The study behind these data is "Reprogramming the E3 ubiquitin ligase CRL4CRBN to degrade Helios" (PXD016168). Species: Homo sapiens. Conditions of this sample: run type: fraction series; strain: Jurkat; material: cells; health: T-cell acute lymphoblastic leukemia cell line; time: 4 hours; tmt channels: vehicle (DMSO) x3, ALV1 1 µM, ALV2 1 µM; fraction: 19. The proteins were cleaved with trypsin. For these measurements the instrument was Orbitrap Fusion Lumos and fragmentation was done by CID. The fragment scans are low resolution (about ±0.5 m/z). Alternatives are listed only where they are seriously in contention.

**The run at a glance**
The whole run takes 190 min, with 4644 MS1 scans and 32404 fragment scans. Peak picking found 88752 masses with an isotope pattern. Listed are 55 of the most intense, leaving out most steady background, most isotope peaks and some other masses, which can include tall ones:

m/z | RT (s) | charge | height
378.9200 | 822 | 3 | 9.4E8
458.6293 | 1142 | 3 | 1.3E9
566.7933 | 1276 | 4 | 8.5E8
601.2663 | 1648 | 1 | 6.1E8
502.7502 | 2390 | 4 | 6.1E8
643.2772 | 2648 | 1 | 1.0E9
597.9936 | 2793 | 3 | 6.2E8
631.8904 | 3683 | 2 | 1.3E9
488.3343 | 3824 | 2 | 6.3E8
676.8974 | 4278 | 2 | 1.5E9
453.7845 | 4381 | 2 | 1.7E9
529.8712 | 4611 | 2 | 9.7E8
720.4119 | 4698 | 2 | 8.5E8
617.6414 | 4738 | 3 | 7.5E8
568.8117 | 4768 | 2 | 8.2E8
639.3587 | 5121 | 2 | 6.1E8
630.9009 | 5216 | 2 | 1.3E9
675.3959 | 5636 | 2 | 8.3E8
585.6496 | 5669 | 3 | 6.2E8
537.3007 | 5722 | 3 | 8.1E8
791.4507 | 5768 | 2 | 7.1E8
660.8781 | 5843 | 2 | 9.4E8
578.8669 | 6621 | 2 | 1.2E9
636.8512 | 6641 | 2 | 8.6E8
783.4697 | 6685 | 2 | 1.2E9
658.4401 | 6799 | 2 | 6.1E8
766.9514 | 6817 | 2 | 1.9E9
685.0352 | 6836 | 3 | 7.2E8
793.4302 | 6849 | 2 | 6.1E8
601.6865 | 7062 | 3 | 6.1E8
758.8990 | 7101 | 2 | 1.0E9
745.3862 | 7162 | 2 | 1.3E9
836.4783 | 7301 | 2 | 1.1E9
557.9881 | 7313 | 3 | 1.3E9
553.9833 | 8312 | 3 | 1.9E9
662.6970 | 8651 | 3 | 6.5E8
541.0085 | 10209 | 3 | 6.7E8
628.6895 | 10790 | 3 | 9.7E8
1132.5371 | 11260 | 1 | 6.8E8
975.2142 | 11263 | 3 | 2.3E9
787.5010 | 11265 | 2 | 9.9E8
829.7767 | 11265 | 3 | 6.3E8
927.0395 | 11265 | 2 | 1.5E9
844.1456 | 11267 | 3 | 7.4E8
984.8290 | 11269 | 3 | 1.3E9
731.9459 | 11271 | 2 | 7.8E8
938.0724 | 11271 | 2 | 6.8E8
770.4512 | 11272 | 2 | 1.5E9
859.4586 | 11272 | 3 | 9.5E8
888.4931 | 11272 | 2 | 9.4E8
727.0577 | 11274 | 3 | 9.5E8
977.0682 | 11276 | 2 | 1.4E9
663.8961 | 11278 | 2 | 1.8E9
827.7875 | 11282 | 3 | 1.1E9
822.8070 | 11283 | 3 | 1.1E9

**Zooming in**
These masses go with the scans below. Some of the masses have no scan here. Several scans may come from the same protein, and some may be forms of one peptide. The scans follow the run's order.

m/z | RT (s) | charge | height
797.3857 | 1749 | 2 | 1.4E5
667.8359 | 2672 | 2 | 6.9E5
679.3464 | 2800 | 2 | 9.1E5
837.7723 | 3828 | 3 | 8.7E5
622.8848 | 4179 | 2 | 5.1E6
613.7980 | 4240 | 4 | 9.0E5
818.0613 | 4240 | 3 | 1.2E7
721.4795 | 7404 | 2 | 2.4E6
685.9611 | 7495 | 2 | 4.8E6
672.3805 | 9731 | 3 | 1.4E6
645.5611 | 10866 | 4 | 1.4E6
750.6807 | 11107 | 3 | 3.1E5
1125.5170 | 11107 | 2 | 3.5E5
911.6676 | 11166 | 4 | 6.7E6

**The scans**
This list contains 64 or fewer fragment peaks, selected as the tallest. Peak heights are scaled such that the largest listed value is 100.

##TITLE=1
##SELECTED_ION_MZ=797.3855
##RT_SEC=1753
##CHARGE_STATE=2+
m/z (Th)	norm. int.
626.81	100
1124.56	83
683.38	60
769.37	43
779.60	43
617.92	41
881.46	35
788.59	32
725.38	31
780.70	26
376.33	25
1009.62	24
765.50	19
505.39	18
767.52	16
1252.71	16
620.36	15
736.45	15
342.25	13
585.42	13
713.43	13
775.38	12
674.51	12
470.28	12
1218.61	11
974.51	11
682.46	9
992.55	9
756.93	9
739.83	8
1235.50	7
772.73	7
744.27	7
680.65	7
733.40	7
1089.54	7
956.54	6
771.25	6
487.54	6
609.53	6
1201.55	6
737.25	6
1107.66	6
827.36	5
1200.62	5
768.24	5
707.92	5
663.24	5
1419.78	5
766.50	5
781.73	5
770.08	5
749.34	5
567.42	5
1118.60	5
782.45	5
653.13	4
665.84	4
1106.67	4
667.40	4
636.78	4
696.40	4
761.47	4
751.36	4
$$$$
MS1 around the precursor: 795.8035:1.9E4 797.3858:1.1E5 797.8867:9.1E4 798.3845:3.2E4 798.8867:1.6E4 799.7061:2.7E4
Peak labels:
- 342.25: b(3)
- 376.33: y(1)
- 470.28: b(4)
- 505.39: y(2)
- 567.42: b(5)-H2O
- 585.42: b(5)
- 617.92: y(8)-H2O++
- 620.36: y(3)
- 626.81: y(8)++
- 674.51: y(9)-H2O++
- 683.38: y(9)++
- 696.40: b(6)-NH3
- 713.43: b(6)
- 767.52: y(4)
- 788.59: p-H2O++
- 827.36: b(7)
- 881.46: y(5)
- 956.54: b(8)-H2O
- 974.51: b(8)
- 992.55: y(6)-NH3
- 1009.62: y(6)
- 1089.54: b(9)
- 1106.67: y(7)-H2O
- 1124.56: y(7)
- 1200.62: b(10)-H2O
- 1201.55: b(10)-NH3
- 1218.61: b(10)
- 1252.71: y(8)
Possible sequences:
1. DLIQDQNM(+15.99)DEK(+229.16), confident

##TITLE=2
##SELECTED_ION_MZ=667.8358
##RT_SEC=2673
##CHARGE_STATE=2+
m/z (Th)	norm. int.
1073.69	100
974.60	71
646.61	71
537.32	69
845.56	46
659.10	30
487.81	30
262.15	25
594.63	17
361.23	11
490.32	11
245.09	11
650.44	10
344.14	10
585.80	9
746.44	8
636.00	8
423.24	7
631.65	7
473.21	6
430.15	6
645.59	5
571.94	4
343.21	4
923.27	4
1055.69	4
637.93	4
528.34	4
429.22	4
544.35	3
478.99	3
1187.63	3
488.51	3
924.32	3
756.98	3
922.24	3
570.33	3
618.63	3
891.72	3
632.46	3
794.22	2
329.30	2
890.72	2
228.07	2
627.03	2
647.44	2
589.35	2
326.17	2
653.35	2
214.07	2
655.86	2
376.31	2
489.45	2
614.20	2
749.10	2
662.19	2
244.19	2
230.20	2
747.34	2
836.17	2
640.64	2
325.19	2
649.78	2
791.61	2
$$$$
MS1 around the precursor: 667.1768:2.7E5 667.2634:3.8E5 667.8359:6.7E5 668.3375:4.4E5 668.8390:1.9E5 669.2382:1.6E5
Peak labels:
- 244.19: y(2)-H2O
- 245.09: y(2)-NH3
- 262.15: y(2)
- 329.30: b(1)
- 343.21: y(3)-H2O
- 344.14: y(3)-NH3
- 361.23: y(3)
- 473.21: y(4)-NH3
- 490.32: y(4)
- 544.35: b(4)
- 589.35: y(5)
- 659.10: p-H2O++
- 746.44: b(6)
- 747.34: b(6) iso1
- 845.56: b(7)
- 974.60: b(8)
- 1055.69: b(9)-H2O
- 1073.69: b(9)
- 1187.63: b(10)
Possible sequences:
1. (+229.16)-VGGTSDVEVNE, confident

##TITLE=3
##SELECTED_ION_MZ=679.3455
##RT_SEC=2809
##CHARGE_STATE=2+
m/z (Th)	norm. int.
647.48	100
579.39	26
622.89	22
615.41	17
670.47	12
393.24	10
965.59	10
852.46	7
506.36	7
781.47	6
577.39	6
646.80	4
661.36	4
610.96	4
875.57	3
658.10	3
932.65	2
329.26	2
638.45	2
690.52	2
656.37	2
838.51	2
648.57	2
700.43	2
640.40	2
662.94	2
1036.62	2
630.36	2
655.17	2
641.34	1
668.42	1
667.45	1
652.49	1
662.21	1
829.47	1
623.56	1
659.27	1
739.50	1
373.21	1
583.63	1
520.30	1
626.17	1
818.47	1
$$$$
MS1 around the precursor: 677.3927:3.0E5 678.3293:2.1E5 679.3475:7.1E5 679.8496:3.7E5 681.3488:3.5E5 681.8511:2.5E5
Peak labels:
- 393.24: y(3)
- 506.36: y(4)
- 577.39: y(5)
- 579.39: y(11)++
- 622.89: y(12)++
- 668.42: b(7)
- 670.47: p-H2O++
- 690.52: y(6)
- 781.47: b(8)
- 852.46: b(9)
- 875.57: y(8)
- 932.65: y(9)
- 965.59: b(10)
- 1036.62: b(11)
Possible sequences:
1. (+42.01)-ASPQGGQIAIAM(+15.99)R, fairly confident

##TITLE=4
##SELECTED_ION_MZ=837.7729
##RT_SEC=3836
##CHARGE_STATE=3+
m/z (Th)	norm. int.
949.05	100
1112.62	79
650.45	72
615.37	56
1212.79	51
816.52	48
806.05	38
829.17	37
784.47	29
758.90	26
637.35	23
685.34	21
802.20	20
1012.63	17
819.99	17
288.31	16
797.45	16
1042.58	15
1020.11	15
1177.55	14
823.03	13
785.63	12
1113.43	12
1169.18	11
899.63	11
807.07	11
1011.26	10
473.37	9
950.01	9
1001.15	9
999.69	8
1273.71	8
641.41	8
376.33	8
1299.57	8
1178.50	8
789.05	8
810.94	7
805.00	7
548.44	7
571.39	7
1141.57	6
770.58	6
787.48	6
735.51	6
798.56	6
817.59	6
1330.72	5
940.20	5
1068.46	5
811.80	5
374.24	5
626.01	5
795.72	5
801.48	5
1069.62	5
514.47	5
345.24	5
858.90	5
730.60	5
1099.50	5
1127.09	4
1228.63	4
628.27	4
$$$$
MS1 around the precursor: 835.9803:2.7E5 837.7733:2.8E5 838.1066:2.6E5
Peak labels:
- 288.31: y(2)
- 374.24: b(2)
- 473.37: b(3)
- 514.47: y(4)
- 615.37: y(5)
- 641.41: y(11)-H2O++ or y(17)-H2O+++
- 650.45: y(11)++
- 730.60: y(6)
- 735.51: b(12)++
- 899.63: b(7)
- 940.20: b(16)-H2O++
- 949.05: b(16)++
- 999.69: b(17)++
- 1011.26: y(18)-H2O++
- 1020.11: y(18)++
- 1042.58: y(9)
- 1112.62: b(19)++
- 1169.18: b(20)++
- 1212.79: b(10)
Possible sequences:
1. (+229.16)-GSVVNVNPTN(+0.98)TRPQSDTPEIR, fairly confident

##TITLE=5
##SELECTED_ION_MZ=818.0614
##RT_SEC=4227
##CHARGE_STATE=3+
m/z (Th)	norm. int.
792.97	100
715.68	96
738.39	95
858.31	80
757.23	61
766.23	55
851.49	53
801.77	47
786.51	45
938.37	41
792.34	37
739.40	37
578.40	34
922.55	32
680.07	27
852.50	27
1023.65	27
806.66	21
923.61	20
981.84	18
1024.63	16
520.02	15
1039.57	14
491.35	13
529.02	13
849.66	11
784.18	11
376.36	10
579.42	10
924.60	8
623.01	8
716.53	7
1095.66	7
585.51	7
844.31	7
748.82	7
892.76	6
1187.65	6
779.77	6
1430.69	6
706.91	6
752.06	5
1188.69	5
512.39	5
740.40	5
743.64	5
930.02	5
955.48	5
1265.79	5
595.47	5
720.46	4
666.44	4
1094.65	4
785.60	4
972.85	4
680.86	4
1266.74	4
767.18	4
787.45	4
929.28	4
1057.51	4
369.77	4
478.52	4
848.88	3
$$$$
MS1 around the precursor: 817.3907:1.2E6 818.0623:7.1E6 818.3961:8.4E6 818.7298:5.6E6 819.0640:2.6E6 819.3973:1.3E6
Peak labels:
- 369.77: y(4)++
- 376.36: y(1)
- 491.35: y(2)
- 512.39: y(7)++
- 520.02: b(7)-H2O++
- 529.02: b(7)++
- 578.40: y(3)
- 579.42: y(3) iso1
- 595.47: b(3)
- 623.01: b(9)++
- 666.44: b(4)
- 680.07: b(10)++
- 715.68: b(11)++
- 720.46: y(4)-H2O
- 738.39: y(4)
- 739.40: y(4) iso1
- 766.23: b(12)++
- 801.77: b(13)++
- 851.49: y(5)
- 852.50: y(5) iso1
- 858.31: b(14)++
- 922.55: y(6)
- 923.61: y(6) iso1
- 938.37: b(15)++
- 955.48: b(6)
- 981.84: b(16)++
- 1023.65: y(7)
- 1024.63: y(7) iso1
- 1094.65: y(8)
- 1187.65: b(8)
- 1188.69: b(8) iso1
- 1265.79: y(10)
- 1266.74: y(10) iso1
Possible sequences:
1. (+229.16)-HLDAC(+57.02)ETMGNATAIC(+57.02)SDK(+229.16), confident

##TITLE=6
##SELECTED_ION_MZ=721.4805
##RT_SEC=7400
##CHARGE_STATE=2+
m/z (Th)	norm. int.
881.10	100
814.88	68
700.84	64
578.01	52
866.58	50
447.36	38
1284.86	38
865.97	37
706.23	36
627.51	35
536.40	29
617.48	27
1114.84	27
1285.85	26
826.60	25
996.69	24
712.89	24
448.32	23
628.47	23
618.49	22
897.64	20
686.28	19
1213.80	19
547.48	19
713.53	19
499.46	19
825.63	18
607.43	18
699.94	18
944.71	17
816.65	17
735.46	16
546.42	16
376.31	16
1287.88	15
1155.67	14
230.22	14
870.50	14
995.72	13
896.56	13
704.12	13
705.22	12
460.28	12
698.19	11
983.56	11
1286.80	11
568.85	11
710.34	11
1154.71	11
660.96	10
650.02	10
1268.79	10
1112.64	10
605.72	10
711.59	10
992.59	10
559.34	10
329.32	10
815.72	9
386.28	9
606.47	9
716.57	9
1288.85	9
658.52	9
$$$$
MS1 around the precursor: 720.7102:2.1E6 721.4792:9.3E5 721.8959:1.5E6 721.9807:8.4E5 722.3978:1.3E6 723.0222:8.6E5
Peak labels:
- 329.32: b(1)
- 386.28: b(2)
- 447.36: y(2)
- 499.46: b(3)
- 546.42: y(3)
- 617.48: y(4)
- 627.51: b(4)
- 716.57: y(5)
- 825.63: b(6)
- 896.56: b(7)
- 995.72: b(8)
Possible sequences:
1. (+229.16)-VGLQVVAVK(+229.16)A, fairly confident

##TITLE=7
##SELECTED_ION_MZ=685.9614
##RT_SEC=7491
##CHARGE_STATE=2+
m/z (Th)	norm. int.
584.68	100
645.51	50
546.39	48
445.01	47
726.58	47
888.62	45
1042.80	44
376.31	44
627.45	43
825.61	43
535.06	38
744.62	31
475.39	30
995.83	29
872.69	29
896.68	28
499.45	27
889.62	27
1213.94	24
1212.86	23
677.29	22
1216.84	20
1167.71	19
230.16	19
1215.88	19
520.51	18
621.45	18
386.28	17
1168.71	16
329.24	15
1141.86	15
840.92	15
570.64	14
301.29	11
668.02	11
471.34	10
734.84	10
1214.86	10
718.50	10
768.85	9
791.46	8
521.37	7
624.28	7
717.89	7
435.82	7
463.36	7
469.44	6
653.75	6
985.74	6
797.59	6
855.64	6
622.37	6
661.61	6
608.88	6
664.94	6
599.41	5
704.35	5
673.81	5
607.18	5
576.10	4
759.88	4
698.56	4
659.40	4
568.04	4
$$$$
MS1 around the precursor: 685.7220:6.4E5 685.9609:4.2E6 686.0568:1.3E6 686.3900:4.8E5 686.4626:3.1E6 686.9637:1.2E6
Against scan 6, this peptide measures about 71.04 Da lighter. Shared peaks include that scan's b(1), b(2), b(3), b(4), b(6), b(7) and b(8). Moved by the same mass: that scan's y(2) to 376.31 (y(1) here), y(3) to 475.39 (y(2) here), y(4) to 546.39 (y(3) here), y(5) to 645.51 (y(4) here).
Peak labels:
- 301.29: a(1)
- 329.24: b(1)
- 376.31: y(1)
- 386.28: b(2)
- 471.34: a(3)
- 475.39: y(2)
- 499.45: b(3)
- 546.39: y(3)
- 599.41: a(4)
- 627.45: b(4)
- 645.51: y(4)
- 677.29: p-H2O++
- 698.56: a(5)
- 726.58: b(5)
- 744.62: y(5)
- 797.59: a(6)
- 825.61: b(6)
- 855.64: y(6)-NH3
- 872.69: y(6)
- 896.68: b(7)
- 985.74: y(7)
- 995.83: b(8)
- 1042.80: y(8)
Possible sequences:
1. (+229.16)-VGLQVVAVK(+229.16), confident

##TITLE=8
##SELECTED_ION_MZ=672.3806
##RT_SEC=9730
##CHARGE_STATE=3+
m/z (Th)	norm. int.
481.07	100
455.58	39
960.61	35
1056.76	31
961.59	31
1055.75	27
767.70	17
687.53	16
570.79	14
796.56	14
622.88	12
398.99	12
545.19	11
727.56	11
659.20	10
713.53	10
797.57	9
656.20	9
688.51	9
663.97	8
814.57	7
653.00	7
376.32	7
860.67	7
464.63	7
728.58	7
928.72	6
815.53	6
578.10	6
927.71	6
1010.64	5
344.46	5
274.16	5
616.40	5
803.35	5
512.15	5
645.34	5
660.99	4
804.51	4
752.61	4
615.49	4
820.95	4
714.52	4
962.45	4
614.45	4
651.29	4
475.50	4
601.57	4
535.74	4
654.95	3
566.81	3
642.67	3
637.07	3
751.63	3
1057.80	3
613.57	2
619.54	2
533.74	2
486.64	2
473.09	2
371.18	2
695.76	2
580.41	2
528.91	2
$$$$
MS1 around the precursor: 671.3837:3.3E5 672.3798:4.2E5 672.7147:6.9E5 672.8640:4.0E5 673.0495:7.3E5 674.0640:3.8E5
Peak labels: no assignments
Possible sequences: no confident match

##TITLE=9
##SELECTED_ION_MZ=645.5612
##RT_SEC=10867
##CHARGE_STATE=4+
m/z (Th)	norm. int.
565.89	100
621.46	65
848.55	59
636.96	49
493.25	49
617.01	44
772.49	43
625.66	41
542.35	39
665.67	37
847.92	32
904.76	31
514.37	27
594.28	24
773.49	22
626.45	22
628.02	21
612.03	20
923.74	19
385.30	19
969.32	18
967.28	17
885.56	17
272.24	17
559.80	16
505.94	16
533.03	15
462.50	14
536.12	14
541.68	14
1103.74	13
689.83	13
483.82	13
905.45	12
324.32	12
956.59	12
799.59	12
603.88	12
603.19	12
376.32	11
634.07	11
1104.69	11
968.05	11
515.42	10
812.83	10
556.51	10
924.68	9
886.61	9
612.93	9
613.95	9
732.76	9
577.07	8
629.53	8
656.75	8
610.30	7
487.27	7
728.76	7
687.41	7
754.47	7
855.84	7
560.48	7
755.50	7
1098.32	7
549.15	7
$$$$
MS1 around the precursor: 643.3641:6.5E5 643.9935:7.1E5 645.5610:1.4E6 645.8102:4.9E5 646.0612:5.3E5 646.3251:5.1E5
Peak labels:
- 272.24: y(2)
- 324.32: b(3)++
- 385.30: y(3)
- 493.25: b(10)+++
- 514.37: y(4)
- 515.42: y(4) iso1
- 542.35: b(11)+++
- 565.89: b(12)+++
- 577.07: b(8)-H3PO4++
- 617.01: y(10)++
- 621.46: p-H3PO4++++
- 625.66: b(9)-H3PO4++ or b(8)++
- 665.67: y(11)++
- 728.76: y(18)+++
- 754.47: y(6)-H2O
- 772.49: y(6)
- 773.49: y(6) iso1
- 847.92: b(12)++
- 855.84: b(13)-H3PO4++
- 885.56: y(7)
- 886.61: y(7) iso1
- 904.76: b(13)++
- 923.74: y(15)++
- 956.59: y(8)
- 967.28: y(16)++
- 969.32: b(14)++
- 1098.32: b(16)++
- 1103.74: y(9)
- 1104.69: y(9) iso1
Possible sequences:
1. (+229.16)-S(+79.97)IHSFMTHPEFAIEEELPR, tentative
2. (+229.16)-SIHS(+79.97)FMTHPEFAIEEELPR, doubtful
3. (+229.16)-SIHSFMT(+79.97)HPEFAIEEELPR, doubtful

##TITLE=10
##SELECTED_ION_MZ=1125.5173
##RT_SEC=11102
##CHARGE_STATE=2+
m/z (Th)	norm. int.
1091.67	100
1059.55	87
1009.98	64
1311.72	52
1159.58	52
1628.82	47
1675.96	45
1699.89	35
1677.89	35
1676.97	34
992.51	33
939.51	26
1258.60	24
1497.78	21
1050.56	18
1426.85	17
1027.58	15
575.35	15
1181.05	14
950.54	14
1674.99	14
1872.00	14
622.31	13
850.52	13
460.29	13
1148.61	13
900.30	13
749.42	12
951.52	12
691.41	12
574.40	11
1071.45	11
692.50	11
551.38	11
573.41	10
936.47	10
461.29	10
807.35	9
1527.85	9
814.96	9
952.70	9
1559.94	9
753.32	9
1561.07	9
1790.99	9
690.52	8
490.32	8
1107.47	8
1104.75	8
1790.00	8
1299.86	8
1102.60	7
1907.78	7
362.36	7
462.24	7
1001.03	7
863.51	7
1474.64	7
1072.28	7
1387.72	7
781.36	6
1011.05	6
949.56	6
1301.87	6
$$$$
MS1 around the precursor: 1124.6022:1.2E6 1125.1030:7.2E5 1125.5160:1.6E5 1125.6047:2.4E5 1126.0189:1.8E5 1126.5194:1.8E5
Peak labels:
- 362.36: y(3)-NH3
- 551.38: y(5)
- 574.40: a(3)
- 622.31: y(6)
- 753.32: y(7)
- 807.35: y(8)-NH3
- 863.51: b(6)
- 939.51: y(9)
- 992.51: b(7)
- 1091.67: b(8)
- 1102.60: y(10)
- 1148.61: b(9)
- 1159.58: y(11)
- 1258.60: y(12)
- 1311.72: b(10)
- 1387.72: y(13)
- 1426.85: b(11)
- 1474.64: y(14)
- 1497.78: b(12)
- 1628.82: b(13)
- 1699.89: b(14)
- 1872.00: b(16)
- 1907.78: y(18)
Possible sequences:
1. (+229.16)-IMQSSSEVGYDAMAGDFVN, confident

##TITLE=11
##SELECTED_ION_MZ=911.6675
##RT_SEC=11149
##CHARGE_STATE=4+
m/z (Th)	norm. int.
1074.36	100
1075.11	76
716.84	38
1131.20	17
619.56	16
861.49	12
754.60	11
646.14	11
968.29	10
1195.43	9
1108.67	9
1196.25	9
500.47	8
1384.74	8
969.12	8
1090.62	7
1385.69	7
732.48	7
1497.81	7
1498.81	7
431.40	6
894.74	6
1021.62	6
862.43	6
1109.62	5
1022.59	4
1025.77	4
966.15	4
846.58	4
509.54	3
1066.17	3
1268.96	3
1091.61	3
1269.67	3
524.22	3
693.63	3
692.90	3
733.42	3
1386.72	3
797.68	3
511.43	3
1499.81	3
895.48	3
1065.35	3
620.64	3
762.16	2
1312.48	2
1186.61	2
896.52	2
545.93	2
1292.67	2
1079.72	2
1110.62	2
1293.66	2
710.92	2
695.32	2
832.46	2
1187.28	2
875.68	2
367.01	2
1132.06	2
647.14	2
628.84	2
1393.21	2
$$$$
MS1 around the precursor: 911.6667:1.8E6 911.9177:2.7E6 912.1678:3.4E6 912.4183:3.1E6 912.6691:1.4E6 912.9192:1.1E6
Peak labels:
- 619.56: b(3)
- 620.64: b(3) iso1
- 732.48: b(4)
- 733.42: b(4) iso1
- 832.46: y(6)
- 861.49: b(5)
- 862.43: b(5) iso1
- 894.74: y(14)++
- 968.29: y(15)++
- 1021.62: b(6)
- 1022.59: b(6) iso1
- 1074.36: y(17)++
- 1090.62: b(7)-H2O
- 1108.67: b(7)
- 1109.62: b(7) iso1
- 1195.43: y(19)++
- 1268.96: y(20)++
- 1292.67: y(10)
- 1293.66: y(10) iso1
- 1312.48: y(21)++
- 1384.74: b(9)
- 1385.69: b(9) iso1
- 1497.81: b(10)
- 1498.81: b(10) iso1
Possible sequences:
1. (+229.16)-QTC(+57.02)LEC(+57.02)SFEIPDFPNHFPTYVHC(+57.02)SLC(+57.02)R, confident

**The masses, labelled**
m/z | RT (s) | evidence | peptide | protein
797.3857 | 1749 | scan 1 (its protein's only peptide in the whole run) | DLIQDQNM(+15.99)DEK(+229.16) | PNN (rests on one peptide)
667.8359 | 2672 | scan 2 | (+229.16)-VGGTSDVEVNE | HSPD1
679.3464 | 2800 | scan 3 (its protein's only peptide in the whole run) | (+42.01)-ASPQGGQIAIAM(+15.99)R | PCGF1 (rests on one peptide)
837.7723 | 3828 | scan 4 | (+229.16)-GSVVNVNPTN(+0.98)TRPQSDTPEIR | MAP4K4
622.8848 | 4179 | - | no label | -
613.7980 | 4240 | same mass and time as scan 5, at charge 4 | (+229.16)-HLDAC(+57.02)ETMGNATAIC(+57.02)SDK(+229.16) | ATP2B4 (or a close relative)
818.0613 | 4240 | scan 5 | (+229.16)-HLDAC(+57.02)ETMGNATAIC(+57.02)SDK(+229.16) | ATP2B4 (or a close relative)
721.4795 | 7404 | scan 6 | (+229.16)-VGLQVVAVK(+229.16)A | HSPD1
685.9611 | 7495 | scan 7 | (+229.16)-VGLQVVAVK(+229.16) | HSPD1
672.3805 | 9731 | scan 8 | no label | -
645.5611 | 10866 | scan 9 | (+229.16)-S(+79.97)IHSFMTHPEFAIEEELPR (site uncertain) | ATP2B4
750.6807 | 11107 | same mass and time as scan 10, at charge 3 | (+229.16)-IMQSSSEVGYDAMAGDFVN | HSPD1
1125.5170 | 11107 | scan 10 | (+229.16)-IMQSSSEVGYDAMAGDFVN | HSPD1
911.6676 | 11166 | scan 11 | (+229.16)-QTC(+57.02)LEC(+57.02)SFEIPDFPNHFPTYVHC(+57.02)SLC(+57.02)R | POGZ

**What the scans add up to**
- Scans 2, 6, 7 and 10: 4 peptides of 60 kDa heat shock protein, mitochondrial (HSPD1, P10809). These scans cover residues 293-302, 406-416 and 494-512 of its 573 residues.
- Scans 5 and 9: 2 peptides of Plasma membrane calcium-transporting ATPase 4 (ATP2B4, P23634). These scans cover residues 449-466 and 1162-1180 of its 1241 residues. 1 of the peptides could also come from a close relative.